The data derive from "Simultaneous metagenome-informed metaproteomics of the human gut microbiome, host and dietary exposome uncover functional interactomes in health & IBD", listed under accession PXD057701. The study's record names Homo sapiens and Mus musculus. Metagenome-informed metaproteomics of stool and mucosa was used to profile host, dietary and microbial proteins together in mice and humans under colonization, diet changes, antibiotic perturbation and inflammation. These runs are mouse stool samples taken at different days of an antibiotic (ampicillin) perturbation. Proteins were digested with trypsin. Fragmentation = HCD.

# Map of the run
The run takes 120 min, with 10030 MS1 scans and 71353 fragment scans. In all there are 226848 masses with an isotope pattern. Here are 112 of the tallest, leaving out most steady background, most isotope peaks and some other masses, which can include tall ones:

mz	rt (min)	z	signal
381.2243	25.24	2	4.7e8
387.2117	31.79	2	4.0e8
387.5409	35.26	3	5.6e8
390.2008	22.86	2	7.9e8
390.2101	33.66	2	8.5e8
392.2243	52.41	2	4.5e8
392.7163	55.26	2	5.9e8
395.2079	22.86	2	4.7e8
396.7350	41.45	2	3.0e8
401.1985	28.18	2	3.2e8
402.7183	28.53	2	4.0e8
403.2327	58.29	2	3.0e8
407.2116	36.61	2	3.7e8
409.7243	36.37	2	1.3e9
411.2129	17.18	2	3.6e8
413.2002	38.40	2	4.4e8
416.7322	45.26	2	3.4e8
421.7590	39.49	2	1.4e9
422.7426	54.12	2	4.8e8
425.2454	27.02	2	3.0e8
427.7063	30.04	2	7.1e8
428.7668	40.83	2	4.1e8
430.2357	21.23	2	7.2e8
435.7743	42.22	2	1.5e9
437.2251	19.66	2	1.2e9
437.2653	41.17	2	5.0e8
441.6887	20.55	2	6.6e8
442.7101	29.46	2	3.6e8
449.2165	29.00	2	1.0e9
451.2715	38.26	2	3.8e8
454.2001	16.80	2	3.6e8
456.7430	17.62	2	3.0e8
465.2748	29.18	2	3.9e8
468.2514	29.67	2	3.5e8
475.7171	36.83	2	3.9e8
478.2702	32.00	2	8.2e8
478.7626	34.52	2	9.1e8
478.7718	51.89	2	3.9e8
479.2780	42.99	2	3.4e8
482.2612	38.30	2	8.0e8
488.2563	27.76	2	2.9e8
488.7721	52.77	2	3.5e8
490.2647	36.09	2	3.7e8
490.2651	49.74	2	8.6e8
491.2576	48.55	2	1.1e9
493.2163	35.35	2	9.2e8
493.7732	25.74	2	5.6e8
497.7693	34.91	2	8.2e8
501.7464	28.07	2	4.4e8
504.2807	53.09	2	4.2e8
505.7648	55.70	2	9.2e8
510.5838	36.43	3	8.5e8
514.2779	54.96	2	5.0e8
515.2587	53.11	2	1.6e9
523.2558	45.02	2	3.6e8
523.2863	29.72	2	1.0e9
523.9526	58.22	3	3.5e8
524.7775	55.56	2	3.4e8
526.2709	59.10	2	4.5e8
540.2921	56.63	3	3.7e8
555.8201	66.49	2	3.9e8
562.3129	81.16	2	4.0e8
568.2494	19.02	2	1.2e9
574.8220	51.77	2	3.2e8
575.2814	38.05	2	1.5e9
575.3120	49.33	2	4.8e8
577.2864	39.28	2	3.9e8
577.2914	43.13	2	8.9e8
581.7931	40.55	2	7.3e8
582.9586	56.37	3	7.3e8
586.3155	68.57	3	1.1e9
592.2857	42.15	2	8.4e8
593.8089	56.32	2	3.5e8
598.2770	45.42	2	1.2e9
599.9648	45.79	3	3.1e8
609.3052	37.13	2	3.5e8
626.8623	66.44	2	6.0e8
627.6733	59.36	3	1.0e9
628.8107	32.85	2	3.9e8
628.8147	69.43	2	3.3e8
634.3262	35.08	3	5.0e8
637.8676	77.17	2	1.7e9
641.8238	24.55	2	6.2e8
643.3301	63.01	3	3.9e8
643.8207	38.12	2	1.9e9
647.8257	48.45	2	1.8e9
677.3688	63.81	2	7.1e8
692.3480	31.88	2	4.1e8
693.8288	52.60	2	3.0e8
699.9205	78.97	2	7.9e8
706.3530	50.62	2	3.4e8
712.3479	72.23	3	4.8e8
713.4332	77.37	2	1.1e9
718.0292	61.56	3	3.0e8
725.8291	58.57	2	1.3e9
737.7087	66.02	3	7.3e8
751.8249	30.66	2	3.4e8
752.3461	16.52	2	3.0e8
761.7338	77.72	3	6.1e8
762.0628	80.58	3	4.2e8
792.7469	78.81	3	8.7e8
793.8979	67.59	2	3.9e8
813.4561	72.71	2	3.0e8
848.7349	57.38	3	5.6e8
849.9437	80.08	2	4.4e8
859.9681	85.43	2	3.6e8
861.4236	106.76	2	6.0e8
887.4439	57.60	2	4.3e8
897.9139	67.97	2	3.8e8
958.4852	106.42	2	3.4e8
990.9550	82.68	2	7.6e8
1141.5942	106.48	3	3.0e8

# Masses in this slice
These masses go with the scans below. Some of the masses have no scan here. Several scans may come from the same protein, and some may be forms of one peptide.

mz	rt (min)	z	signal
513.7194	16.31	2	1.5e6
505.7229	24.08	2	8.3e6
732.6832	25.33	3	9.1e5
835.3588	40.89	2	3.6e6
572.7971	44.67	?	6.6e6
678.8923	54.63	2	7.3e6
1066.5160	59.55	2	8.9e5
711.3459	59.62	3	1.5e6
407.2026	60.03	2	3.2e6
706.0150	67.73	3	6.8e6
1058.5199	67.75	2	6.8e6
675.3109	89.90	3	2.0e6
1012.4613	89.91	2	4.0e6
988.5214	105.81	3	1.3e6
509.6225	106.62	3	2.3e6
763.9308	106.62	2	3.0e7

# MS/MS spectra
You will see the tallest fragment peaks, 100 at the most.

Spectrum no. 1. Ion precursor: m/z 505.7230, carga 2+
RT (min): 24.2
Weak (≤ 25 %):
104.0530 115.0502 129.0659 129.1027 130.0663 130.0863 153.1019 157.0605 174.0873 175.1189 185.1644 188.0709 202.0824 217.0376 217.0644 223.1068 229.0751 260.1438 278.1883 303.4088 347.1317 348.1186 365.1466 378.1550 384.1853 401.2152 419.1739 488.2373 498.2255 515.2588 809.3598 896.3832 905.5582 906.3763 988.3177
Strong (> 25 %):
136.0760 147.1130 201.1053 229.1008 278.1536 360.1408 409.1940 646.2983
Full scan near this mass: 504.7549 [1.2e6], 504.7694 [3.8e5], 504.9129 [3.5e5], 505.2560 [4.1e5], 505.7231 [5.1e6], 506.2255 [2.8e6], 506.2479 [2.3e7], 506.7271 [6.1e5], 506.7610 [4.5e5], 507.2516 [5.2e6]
Assignment: NSYMNPER, probability 99%
From: Neprilysin (Mme, Q61391, Mus musculus)
Explained peaks:
175.1189: y1+
401.2152: y3+
515.2588: y4+
646.2983: y5+
809.3598: y6+
896.3832: y7+
202.0824: b2+
365.1466: b3+
384.1853: y3-NH3+
498.2255: y4-NH3+
347.1317: b3-H2O+
348.1186: b3-NH3+
174.0873: a2+
104.0530: M immonium
136.0760: Y immonium

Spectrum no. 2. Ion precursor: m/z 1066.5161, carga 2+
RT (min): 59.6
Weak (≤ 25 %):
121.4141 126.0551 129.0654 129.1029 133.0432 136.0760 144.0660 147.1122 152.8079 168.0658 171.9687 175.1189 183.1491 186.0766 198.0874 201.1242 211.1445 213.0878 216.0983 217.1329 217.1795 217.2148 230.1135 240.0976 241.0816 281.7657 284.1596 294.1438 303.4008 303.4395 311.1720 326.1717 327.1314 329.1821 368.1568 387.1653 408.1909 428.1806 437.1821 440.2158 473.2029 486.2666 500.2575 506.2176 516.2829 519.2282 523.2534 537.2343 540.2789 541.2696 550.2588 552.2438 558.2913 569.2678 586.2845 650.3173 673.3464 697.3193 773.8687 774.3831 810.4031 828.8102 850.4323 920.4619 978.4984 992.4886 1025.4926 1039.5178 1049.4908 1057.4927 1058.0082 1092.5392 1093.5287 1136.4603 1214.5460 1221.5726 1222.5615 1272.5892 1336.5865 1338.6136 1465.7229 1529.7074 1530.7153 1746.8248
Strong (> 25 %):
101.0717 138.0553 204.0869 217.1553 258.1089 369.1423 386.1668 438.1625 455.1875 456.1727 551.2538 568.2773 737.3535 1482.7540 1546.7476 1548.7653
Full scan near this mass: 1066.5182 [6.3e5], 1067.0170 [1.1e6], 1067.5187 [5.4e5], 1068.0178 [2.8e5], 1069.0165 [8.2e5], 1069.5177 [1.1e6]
Assignment: QEQSLPIDENQLSLEM(+15.99)NK, probability 99%
From: Neprilysin (Mme, Q61391, Mus musculus)
Explained peaks:
147.1122: y1+
408.1909: y3+
537.2343: y4+
650.3173: y5+
737.3535: y6+
850.4323: y7+
978.4984: y8+
1092.5392: y9+
1221.5726: y10+
1336.5865: y11+
1546.7476: y13+
773.8687: y13++
1746.8248: y15+
258.1089: b2+
386.1668: b3+
473.2029: b4+
586.2845: b5+
129.1029: y1-H2O+
519.2282: y4-H2O+
673.3464: y6-CH4SO+
1529.7074: y13-NH3+
240.0976: b2-H2O+
241.0816: b2-NH3+
368.1568: b3-H2O+
369.1423: b3-NH3+
455.1875: b4-H2O+
456.1727: b4-NH3+
568.2773: b5-H2O+
569.2678: b5-NH3+
101.0717: a1+
230.1135: a2+
558.2913: a5+
1057.4927: precursor-H2O++
1058.0082: precursor-NH3++
183.1491: internal LP-CO
198.0874: internal QS-H2O
201.1242: internal SL
211.1445: internal LP
216.0983: internal QS
311.1720: internal QSL-H2O
326.1717: internal PID
329.1821: internal QSL
697.3193: internal PIDENQ
1530.7153: y13-NH3+ iso1

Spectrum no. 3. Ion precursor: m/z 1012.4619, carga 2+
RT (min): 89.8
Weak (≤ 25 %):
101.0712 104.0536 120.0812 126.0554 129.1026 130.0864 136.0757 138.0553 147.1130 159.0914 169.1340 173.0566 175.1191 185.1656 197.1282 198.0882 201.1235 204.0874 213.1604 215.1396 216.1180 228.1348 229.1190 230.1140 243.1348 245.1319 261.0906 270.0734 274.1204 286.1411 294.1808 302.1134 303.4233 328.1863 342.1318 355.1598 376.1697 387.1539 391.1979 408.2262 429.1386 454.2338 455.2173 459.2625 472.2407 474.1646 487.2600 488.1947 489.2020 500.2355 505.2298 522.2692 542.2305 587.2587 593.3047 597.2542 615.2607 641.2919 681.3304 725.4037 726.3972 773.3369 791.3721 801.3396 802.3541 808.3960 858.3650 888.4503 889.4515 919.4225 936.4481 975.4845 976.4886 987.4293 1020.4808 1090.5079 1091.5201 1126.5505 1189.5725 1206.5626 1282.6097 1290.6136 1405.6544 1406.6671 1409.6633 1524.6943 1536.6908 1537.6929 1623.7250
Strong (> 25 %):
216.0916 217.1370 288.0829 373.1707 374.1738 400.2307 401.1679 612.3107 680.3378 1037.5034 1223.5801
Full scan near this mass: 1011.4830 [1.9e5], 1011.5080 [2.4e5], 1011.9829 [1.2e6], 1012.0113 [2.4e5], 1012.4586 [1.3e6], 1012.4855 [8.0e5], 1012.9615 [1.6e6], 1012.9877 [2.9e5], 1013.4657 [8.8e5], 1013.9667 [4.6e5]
Assignment: DGDLVDWWTQQSANNFK, probability 99%
From: Neprilysin (Mme, Q61391, Mus musculus)
Explained peaks:
147.1130: y1+
294.1808: y2+
408.2262: y3+
522.2692: y4+
593.3047: y5+
680.3378: y6+
808.3960: y7+
936.4481: y8+
1037.5034: y9+
1223.5801: y10+
1409.6633: y11+
1524.6943: y12+
173.0566: b2+
288.0829: b3+
401.1679: b4+
500.2355: b5+
615.2607: b6+
801.3396: b7+
987.4293: b8+
129.1026: y1-H2O+
130.0864: y1-NH3+
391.1979: y3-NH3+
791.3721: y7-NH3+
919.4225: y8-NH3+
1020.4808: y9-NH3+
1206.5626: y10-NH3+
270.0734: b3-H2O+
597.2542: b6-H2O+
373.1707: a4+
472.2407: a5+
185.1656: internal LV-CO
201.1235: internal DL-CO
213.1604: internal LV
229.1190: internal DL
230.1140: internal TQ
274.1204: internal DW-CO
286.1411: internal GDL
302.1134: internal DW
328.1863: internal DLV
488.1947: internal DWW
587.2587: internal VDWW
101.0712: Q immonium
120.0812: F immonium
159.0914: W immonium

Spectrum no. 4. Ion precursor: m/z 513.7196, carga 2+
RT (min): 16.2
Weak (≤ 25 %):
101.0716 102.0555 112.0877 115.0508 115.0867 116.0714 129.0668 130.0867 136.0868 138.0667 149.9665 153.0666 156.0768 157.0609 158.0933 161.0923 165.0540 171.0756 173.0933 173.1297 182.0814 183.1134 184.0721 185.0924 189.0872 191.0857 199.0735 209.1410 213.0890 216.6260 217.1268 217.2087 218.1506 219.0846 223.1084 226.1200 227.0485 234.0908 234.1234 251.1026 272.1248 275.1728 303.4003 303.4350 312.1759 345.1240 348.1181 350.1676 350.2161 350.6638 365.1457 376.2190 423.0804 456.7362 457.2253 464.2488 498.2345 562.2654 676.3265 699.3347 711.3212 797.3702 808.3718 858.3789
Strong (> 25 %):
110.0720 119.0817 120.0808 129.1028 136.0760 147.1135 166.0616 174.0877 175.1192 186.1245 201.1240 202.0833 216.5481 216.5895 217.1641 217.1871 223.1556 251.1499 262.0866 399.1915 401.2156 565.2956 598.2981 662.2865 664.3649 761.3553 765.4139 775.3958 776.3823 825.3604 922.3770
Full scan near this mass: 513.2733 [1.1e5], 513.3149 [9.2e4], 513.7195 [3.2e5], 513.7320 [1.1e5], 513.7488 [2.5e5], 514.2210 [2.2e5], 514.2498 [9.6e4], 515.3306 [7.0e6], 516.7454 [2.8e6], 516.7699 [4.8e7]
Compared with scan 1, this peptide measures about 15.99 Da heavier. Shared peaks include that scan's b2+, b3+, y1+ and y3+. Moved by the same mass: that scan's y5+ to 662.2865, y6+ to 825.3604.
Assignment: NSYM(+15.99)NPER, probability 95%
From: Neprilysin (Mme, Q61391, Mus musculus)
Explained peaks:
175.1192: y1+
401.2156: y3+
662.2865: y5+
825.3604: y6+
202.0833: b2+
365.1457: b3+
158.0933: y1-NH3+
498.2345: y4-NH3+
598.2981: y5-CH4SO+
761.3553: y6-CH4SO+
184.0721: b2-H2O+
348.1181: b3-NH3+
174.0877: a2+
102.0555: E immonium
112.0877: R-NH3 immonium
136.0760: Y immonium

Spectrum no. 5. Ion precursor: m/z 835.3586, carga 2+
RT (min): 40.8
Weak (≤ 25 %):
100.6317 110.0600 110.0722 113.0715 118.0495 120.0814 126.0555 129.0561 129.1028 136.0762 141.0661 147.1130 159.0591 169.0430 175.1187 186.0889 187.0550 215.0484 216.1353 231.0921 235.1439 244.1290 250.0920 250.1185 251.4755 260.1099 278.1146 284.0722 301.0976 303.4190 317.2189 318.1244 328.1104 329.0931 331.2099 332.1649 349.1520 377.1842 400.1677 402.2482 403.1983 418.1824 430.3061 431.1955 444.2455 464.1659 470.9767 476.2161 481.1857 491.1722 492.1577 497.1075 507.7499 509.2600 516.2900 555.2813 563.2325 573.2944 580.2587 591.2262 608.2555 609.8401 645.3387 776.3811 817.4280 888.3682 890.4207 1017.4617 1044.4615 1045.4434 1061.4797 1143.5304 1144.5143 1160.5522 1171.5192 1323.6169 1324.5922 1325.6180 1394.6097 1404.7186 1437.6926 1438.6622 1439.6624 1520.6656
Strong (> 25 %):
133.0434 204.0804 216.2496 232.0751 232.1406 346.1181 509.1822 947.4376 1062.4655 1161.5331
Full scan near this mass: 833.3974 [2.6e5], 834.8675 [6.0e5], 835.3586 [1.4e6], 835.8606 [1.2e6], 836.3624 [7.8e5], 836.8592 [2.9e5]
Assignment: C(+57.02)ANYVN(+0.98)GNMENAVGR, probability 99%
From: Neprilysin (Mme, Q61391, Mus musculus)
Explained peaks:
175.1187: y1+
232.1406: y2+
331.2099: y3+
402.2482: y4+
516.2900: y5+
645.3387: y6+
776.3811: y7+
890.4207: y8+
947.4376: y9+
1062.4655: y10+
1161.5331: y11+
1324.5922: y12+
232.0751: b2+
346.1181: b3+
509.1822: b4+
608.2555: b5+
1044.4615: y10-H2O+
1045.4434: y10-NH3+
1143.5304: y11-H2O+
1144.5143: y11-NH3+
328.1104: b3-H2O+
329.0931: b3-NH3+
491.1722: b4-H2O+
492.1577: b4-NH3+
591.2262: b5-NH3+
133.0434: a1+
204.0804: a2+
318.1244: a3+
481.1857: a4+
580.2587: a5+
186.0889: internal AN
250.1185: internal NY-CO
278.1146: internal NY
349.1520: internal ANY
377.1842: internal NYV
136.0762: Y immonium

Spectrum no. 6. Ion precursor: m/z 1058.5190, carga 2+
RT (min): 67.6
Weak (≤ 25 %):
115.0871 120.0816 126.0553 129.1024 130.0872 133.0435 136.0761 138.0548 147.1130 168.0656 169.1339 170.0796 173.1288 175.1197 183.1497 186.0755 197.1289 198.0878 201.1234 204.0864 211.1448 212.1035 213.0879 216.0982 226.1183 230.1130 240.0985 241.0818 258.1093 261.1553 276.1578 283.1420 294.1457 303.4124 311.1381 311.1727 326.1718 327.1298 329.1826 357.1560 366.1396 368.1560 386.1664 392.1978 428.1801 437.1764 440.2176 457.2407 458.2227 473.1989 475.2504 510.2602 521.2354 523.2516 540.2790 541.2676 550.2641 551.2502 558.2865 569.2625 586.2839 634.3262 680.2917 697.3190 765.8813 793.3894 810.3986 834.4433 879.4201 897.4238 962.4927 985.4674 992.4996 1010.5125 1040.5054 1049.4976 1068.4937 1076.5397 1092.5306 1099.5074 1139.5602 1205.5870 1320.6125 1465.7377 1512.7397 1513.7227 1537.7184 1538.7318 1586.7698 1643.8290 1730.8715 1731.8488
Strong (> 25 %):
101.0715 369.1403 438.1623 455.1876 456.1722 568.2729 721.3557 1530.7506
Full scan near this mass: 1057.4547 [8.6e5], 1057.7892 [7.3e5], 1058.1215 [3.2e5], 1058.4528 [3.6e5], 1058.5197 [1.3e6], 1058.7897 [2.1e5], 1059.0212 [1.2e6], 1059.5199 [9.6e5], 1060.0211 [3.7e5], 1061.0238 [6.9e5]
Against scan 2, this peptide measures about 15.99 Da lighter. The peaks in common include that scan's b2+, b3+, b4+, b5+ and y1+. Shifted by that mass: that scan's y3+ to 392.1978, y4+ to 521.2354, y5+ to 634.3262, y6+ to 721.3557, y7+ to 834.4433.
Assignment: QEQSLPIDENQLSLEMNK, probability 99%
From: Neprilysin (Mme, Q61391, Mus musculus)
Explained peaks:
147.1130: y1+
261.1553: y2+
392.1978: y3+
521.2354: y4+
634.3262: y5+
721.3557: y6+
834.4433: y7+
962.4927: y8+
1076.5397: y9+
1205.5870: y10+
1320.6125: y11+
1530.7506: y13+
765.8813: y13++
1643.8290: y14+
1730.8715: y15+
258.1093: b2+
386.1664: b3+
473.1989: b4+
586.2839: b5+
1040.5054: b9+
129.1024: y1-H2O+
130.0872: y1-NH3+
1512.7397: y13-H2O+
1513.7227: y13-NH3+
985.4674: y17-H2O++
240.0985: b2-H2O+
241.0818: b2-NH3+
368.1560: b3-H2O+
369.1403: b3-NH3+
455.1876: b4-H2O+
456.1722: b4-NH3+
568.2729: b5-H2O+
569.2625: b5-NH3+
101.0715: a1+
230.1130: a2+
558.2865: a5+
1049.4976: precursor-H2O++
173.1288: internal SL-CO
183.1497: internal LP-CO
198.0878: internal QS-H2O
201.1234: internal SL
211.1448: internal LP
216.0982: internal QS
311.1727: internal QSL-H2O
326.1718: internal PID
329.1826: internal QSL
458.2227: internal EQSL
697.3190: internal PIDENQ

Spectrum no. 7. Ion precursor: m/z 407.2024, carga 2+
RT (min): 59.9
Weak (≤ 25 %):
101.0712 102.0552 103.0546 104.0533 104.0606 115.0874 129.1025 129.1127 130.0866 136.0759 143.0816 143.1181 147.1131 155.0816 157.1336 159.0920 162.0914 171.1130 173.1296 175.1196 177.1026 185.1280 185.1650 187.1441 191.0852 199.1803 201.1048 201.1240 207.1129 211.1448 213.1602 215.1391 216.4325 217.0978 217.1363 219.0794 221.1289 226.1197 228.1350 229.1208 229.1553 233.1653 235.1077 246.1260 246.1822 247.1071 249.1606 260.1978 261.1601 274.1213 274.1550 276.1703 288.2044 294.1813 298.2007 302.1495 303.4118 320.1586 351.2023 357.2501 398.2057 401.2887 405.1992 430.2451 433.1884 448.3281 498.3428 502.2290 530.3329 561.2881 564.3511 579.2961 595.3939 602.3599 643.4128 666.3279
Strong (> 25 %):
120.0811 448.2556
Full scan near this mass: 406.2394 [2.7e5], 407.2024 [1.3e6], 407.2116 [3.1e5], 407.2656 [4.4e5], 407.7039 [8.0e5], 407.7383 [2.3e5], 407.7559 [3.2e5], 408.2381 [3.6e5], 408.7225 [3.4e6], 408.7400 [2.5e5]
Assignment: FSMPGFK, probability 99%
From: Neuroblast differentiation-associated protein AHNAK (AHNAK, Q09666, Homo sapiens)
Explained peaks:
147.1131: y1+
294.1813: y2+
351.2023: y3+
448.2556: y4+
579.2961: y5+
666.3279: y6+
235.1077: b2+
129.1025: y1-H2O+
130.0866: y1-NH3+
276.1703: y2-H2O+
430.2451: y4-H2O+
217.0978: b2-H2O+
207.1129: a2+
155.0816: internal PG
191.0852: internal SM-CO
219.0794: internal SM
302.1495: internal PGF
433.1884: internal MPGF
104.0533: M immonium
120.0811: F immonium

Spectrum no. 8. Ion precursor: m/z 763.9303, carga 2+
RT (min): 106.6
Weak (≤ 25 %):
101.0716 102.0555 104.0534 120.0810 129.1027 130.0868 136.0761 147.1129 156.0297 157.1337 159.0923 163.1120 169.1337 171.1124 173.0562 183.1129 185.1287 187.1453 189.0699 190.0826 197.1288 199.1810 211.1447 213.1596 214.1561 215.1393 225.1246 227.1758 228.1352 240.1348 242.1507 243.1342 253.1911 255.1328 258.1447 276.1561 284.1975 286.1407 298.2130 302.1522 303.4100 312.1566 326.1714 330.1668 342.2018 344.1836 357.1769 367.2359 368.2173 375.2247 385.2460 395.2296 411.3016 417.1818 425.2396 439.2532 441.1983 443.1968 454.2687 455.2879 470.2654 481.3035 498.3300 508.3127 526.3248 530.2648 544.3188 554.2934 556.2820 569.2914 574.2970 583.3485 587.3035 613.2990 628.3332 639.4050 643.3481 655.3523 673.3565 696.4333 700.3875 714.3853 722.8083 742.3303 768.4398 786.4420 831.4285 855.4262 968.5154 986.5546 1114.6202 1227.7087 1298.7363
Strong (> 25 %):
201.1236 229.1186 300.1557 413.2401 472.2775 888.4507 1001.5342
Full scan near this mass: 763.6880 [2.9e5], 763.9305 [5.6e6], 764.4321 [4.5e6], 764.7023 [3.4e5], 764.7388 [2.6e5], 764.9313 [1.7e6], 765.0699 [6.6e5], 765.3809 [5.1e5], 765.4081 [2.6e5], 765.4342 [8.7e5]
Assignment: DLAILLGMLDPVEK, probability 99%
From: Peroxiredoxin-6 (Prdx6, O08709, Mus musculus)
Explained peaks:
147.1129: y1+
276.1561: y2+
375.2247: y3+
472.2775: y4+
587.3035: y5+
700.3875: y6+
831.4285: y7+
888.4507: y8+
1001.5342: y9+
1114.6202: y10+
1227.7087: y11+
1298.7363: y12+
229.1186: b2+
300.1557: b3+
413.2401: b4+
526.3248: b5+
639.4050: b6+
696.4333: b7+
129.1027: y1-H2O+
130.0868: y1-NH3+
258.1447: y2-H2O+
454.2687: y4-H2O+
569.2914: y5-H2O+
395.2296: b4-H2O+
508.3127: b5-H2O+
201.1236: a2+
385.2460: a4+
498.3300: a5+
157.1337: internal LA-CO
169.1337: internal PV-CO
171.1124: internal LG
185.1287: internal LA
189.0699: internal GM
197.1288: internal PV
199.1810: internal IL-CO
227.1758: internal IL
284.1975: internal LLG
298.2130: internal LAI
302.1522: internal LGM
312.1566: internal DPV
326.1714: internal LDP
417.1818: internal GMLD
425.2396: internal LDPV
441.1983: internal DPVE
102.0555: E immonium
104.0534: M immonium

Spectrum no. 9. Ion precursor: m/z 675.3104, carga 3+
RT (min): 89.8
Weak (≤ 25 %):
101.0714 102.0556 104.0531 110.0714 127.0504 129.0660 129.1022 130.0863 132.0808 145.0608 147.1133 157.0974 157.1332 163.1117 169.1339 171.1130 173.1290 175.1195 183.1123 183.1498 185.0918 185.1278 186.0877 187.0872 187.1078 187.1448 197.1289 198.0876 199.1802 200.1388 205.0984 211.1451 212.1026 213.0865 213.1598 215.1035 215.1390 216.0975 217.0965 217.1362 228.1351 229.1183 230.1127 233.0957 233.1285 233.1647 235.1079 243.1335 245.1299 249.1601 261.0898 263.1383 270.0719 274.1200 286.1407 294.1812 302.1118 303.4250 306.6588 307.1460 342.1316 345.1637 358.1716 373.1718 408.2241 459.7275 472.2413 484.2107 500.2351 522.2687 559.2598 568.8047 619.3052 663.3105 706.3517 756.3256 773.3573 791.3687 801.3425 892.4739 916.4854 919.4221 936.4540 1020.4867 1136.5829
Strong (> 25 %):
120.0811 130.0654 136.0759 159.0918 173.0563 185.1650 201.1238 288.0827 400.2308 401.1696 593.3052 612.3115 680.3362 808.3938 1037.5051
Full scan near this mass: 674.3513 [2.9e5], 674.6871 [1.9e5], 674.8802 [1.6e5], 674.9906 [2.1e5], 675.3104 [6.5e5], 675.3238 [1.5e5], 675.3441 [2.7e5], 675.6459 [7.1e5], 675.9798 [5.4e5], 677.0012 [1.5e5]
The same neutral mass as scan 3, in a different charge state and at about the same time. Recurring here: that scan's y2+, y3+, y4+, y5+, y6+, y7+, y8+ and y9+.
Assignment: DGDLVDWWTQQSANNFK, probability 99%
From: Neprilysin (Mme, Q61391, Mus musculus)
Explained peaks:
147.1133: y1+
294.1812: y2+
408.2241: y3+
522.2687: y4+
593.3052: y5+
680.3362: y6+
808.3938: y7+
936.4540: y8+
1037.5051: y9+
173.0563: b2+
288.0827: b3+
401.1696: b4+
500.2351: b5+
801.3425: b7+
129.1022: y1-H2O+
130.0863: y1-NH3+
663.3105: y6-NH3+
791.3687: y7-NH3+
919.4221: y8-NH3+
459.7275: y8-H2O++
270.0719: b3-H2O+
145.0608: a2+
373.1718: a4+
472.2413: a5+
286.1407: internal GDL
358.1716: internal TQQ
101.0714: Q immonium
120.0811: F immonium
159.0918: W immonium

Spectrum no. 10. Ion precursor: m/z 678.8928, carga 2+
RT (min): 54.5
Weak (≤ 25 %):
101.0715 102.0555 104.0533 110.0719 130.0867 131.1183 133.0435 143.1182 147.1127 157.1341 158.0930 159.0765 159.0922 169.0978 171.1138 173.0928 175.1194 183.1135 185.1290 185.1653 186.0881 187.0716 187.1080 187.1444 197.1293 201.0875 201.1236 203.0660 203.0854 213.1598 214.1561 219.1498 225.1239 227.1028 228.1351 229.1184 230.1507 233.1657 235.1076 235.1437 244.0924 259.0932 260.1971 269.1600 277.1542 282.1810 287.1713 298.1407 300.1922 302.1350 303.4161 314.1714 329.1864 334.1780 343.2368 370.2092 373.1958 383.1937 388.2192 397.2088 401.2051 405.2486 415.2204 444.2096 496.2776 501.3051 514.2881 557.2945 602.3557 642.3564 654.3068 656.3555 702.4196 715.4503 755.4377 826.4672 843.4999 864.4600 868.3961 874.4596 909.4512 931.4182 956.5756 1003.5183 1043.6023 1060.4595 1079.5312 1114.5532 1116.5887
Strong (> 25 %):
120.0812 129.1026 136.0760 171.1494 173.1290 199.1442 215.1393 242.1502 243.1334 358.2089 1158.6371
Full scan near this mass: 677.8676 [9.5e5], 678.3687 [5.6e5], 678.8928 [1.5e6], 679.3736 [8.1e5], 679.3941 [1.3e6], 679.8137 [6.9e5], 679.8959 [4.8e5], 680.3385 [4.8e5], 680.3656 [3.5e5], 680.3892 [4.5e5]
Assignment: VVDSLQLTGTKPV, probability 99%
From: Peroxiredoxin-6 (Prdx6, O08709, Mus musculus)
Explained peaks:
215.1393: y2+
343.2368: y3+
501.3051: y5+
602.3557: y6+
843.4999: y8+
956.5756: y9+
1043.6023: y10+
1158.6371: y11+
199.1442: b2+
314.1714: b3+
401.2051: b4+
514.2881: b5+
642.3564: b6+
755.4377: b7+
197.1293: y2-H2O+
826.4672: y8-NH3+
383.1937: b4-H2O+
496.2776: b5-H2O+
171.1494: a2+
269.1600: internal GTK-H2O
287.1713: internal GTK
302.1350: internal VDS
388.2192: internal TGTK
415.2204: internal VDSL
444.2096: internal DSLQ
101.0715: Q immonium

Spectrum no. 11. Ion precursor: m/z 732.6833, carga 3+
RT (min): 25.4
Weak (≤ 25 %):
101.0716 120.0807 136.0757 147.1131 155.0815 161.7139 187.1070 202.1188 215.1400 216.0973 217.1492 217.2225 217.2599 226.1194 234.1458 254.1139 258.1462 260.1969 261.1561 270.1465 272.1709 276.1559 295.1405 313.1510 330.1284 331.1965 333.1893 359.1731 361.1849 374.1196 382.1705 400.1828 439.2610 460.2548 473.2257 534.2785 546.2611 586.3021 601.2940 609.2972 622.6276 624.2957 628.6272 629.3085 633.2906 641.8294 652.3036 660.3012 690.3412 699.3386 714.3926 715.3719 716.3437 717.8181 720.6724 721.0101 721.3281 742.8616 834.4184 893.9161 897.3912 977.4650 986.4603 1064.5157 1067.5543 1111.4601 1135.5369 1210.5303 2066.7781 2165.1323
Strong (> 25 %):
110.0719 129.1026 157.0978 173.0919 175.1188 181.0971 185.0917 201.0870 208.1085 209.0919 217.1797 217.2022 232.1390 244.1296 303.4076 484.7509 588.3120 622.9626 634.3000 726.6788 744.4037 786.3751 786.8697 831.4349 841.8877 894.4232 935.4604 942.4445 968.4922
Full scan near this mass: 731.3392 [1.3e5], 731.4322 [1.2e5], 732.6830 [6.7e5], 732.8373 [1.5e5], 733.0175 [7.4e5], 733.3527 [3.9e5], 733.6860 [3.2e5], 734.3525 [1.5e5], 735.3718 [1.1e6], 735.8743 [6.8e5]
Assignment: QPSPSQSSDSQVHSGVQVEGR, probability 99%
From: Filaggrin (Q61570, Mus musculus)
Explained peaks:
175.1188: y1+
232.1390: y2+
361.1849: y3+
181.0971: y3++
460.2548: y4+
588.3120: y5+
744.4037: y7+
831.4349: y8+
968.4922: y9+
484.7509: y9++
1067.5543: y10+
534.2785: y10++
641.8294: y12++
699.3386: y13++
742.8616: y14++
786.3751: y15++
893.9161: y17++
942.4445: y18++
226.1194: b2+
313.1510: b3+
690.3412: y13-H2O++
841.8877: y16-NH3++
977.4650: y19-NH3++
208.1085: b2-H2O+
209.0919: b2-NH3+
295.1405: b3-H2O+
1111.4601: b11-H2O+
1210.5303: b12-H2O+
717.8181: b14-H2O++
101.0716: a1+
726.6788: precursor-H2O+++
129.1026: internal GV-CO
157.0978: internal GV
185.0917: internal PS
216.0973: internal SQ
244.1296: internal SGV
400.1828: internal SPSQ
110.0719: H immonium
786.8697: y15++ iso1
894.4232: y17++ iso1

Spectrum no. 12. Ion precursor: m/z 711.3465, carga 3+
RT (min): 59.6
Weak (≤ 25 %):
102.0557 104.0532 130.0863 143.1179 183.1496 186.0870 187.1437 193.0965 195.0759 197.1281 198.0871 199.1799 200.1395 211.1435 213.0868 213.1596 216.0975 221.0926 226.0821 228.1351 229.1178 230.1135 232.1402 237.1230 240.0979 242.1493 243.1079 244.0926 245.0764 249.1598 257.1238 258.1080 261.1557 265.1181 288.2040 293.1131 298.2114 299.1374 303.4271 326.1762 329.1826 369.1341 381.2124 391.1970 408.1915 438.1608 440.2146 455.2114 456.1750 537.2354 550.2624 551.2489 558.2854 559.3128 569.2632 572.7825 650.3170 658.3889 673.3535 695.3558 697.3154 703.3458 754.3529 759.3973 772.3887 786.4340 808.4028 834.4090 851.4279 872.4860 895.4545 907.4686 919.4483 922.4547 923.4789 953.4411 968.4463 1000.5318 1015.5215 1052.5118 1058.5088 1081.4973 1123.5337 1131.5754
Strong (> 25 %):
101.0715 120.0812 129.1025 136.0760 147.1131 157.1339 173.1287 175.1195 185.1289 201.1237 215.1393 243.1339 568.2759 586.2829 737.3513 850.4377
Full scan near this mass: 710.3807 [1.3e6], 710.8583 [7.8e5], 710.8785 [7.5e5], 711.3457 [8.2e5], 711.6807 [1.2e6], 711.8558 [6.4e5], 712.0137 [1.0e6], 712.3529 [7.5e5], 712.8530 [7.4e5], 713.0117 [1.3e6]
Same neutral mass as scan 2, at another charge and at about the same time. The peaks in common include scan 2's b2+, b5+, y1+, y3+, y4+, y5+, y6+ and y7+.
Assignment: QEQSLPIDENQLSLEM(+15.99)NK, probability 99%
From: Neprilysin (Mme, Q61391, Mus musculus)
Explained peaks:
147.1131: y1+
261.1557: y2+
408.1915: y3+
537.2354: y4+
650.3170: y5+
737.3513: y6+
850.4377: y7+
258.1080: b2+
586.2829: b5+
129.1025: y1-H2O+
130.0863: y1-NH3+
673.3535: y6-CH4SO+
786.4340: y7-CH4SO+
240.0979: b2-H2O+
456.1750: b4-NH3+
568.2759: b5-H2O+
101.0715: a1+
230.1135: a2+
558.2854: a5+
329.1826: internal QSL
455.2114: internal PIDE
697.3154: internal PIDENQ
102.0557: E immonium
104.0532: M immonium

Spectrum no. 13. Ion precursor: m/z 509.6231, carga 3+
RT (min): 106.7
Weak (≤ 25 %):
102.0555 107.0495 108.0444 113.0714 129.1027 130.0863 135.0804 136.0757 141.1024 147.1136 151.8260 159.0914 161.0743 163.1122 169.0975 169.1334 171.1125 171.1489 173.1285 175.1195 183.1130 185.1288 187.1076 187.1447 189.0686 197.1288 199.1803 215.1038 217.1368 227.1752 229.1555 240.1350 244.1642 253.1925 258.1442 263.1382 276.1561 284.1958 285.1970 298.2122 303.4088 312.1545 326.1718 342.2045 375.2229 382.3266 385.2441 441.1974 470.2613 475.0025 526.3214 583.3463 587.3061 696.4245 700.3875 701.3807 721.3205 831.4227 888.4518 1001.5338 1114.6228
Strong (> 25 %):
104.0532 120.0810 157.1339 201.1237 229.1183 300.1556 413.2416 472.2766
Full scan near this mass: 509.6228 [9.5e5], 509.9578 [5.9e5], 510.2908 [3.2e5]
Same neutral mass as scan 8, at another charge and at about the same time. Recurring here: that scan's y3+, y4+, y5+, y6+, y7+, y8+, y9+ and y10+.
Assignment: DLAILLGMLDPVEK, probability 99%
From: Peroxiredoxin-6 (Prdx6, O08709, Mus musculus)
Explained peaks:
147.1136: y1+
276.1561: y2+
375.2229: y3+
472.2766: y4+
587.3061: y5+
700.3875: y6+
831.4227: y7+
888.4518: y8+
1001.5338: y9+
1114.6228: y10+
229.1183: b2+
300.1556: b3+
413.2416: b4+
526.3214: b5+
696.4245: b7+
129.1027: y1-H2O+
130.0863: y1-NH3+
258.1442: y2-H2O+
201.1237: a2+
385.2441: a4+
157.1339: internal LA-CO
161.0743: internal GM-CO
169.1334: internal PV-CO
171.1125: internal LG
185.1288: internal LA
189.0686: internal GM
197.1288: internal PV
199.1803: internal IL-CO
227.1752: internal IL
284.1958: internal LLG
298.2122: internal LAI
312.1545: internal DPV
326.1718: internal LDP
441.1974: internal DPVE
102.0555: E immonium
104.0532: M immonium

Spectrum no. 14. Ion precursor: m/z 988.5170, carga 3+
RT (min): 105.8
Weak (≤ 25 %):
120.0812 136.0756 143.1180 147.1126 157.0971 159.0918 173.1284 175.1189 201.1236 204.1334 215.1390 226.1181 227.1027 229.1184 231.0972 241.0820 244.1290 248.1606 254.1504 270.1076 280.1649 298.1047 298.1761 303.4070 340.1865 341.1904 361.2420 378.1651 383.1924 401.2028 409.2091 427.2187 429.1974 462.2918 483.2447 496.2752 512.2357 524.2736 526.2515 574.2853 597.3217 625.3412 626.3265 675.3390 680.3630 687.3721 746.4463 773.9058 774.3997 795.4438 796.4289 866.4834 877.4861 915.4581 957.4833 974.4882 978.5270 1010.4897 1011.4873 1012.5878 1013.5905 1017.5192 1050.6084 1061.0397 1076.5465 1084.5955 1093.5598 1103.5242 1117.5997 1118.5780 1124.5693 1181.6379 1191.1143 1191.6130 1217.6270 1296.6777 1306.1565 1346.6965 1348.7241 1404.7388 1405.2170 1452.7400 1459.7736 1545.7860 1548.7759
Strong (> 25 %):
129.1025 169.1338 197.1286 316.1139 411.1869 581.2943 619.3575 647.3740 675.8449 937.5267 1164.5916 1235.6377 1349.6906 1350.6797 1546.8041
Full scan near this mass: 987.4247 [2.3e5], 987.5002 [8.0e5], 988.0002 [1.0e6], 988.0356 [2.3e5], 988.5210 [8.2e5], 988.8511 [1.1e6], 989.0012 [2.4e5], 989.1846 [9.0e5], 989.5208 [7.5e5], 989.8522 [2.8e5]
Assignment: GPEVDIKGPKVDIN(-17.03)APDVGVQGPDWHLK, probability 25%; VPETKGM(+15.99)PLEVIIEFFSVGAKQVDDAK, probability 10%
From: Neuroblast differentiation-associated protein AHNAK (AHNAK, Q09666, Homo sapiens), if the peptide is right
Explained peaks (top candidate):
147.1126: y1+
1235.6377: y11+
1350.6797: y12+
675.8449: y12++
1405.2170: y26++
383.1924: b4+
796.4289: b8+
1348.7241: b13+
1191.1143: b24++
129.1025: y1-H2O+
680.3630: y5-H2O+
1118.5780: y10-H2O+
1217.6270: y11-H2O+
1076.5465: b22-NH3++
1124.5693: b23-H2O++
159.0918: W immonium
1191.6130: b24++ iso1

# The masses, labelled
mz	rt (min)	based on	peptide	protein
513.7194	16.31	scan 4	NSYM(+15.99)NPER	Mme
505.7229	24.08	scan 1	NSYMNPER	Mme
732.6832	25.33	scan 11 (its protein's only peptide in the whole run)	QPSPSQSSDSQVHSGVQVEGR	Filaggrin (Q61570) (rests on one peptide)
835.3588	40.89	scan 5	C(+57.02)ANYVN(+0.98)GNMENAVGR	Mme
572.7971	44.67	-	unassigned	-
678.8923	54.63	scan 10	VVDSLQLTGTKPV	Prdx6
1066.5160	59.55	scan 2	QEQSLPIDENQLSLEM(+15.99)NK	Mme
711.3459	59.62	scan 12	QEQSLPIDENQLSLEM(+15.99)NK	Mme
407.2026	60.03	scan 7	FSMPGFK	AHNAK
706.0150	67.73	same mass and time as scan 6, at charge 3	QEQSLPIDENQLSLEMNK	Mme
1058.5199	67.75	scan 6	QEQSLPIDENQLSLEMNK	Mme
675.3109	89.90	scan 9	DGDLVDWWTQQSANNFK	Mme
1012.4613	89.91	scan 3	DGDLVDWWTQQSANNFK	Mme
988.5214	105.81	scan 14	GPEVDIKGPKVDIN(-17.03)APDVGVQGPDWHLK (only a guess)	AHNAK, if the peptide is right
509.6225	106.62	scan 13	DLAILLGMLDPVEK	Prdx6
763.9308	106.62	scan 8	DLAILLGMLDPVEK	Prdx6

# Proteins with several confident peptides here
- Scans 1, 2, 3, 4, 5, 6, 9 and 12: 4 peptides of Neprilysin (Mme, Q61391, Mus musculus). These scans cover residues 258-275, 411-425, 600-616 and 738-745 of its 750 residues.
- Scans 8, 10 and 13: 2 peptides of Peroxiredoxin-6 (Prdx6, O08709, Mus musculus). These scans cover residues 109-122 and 163-175 of its 224 residues.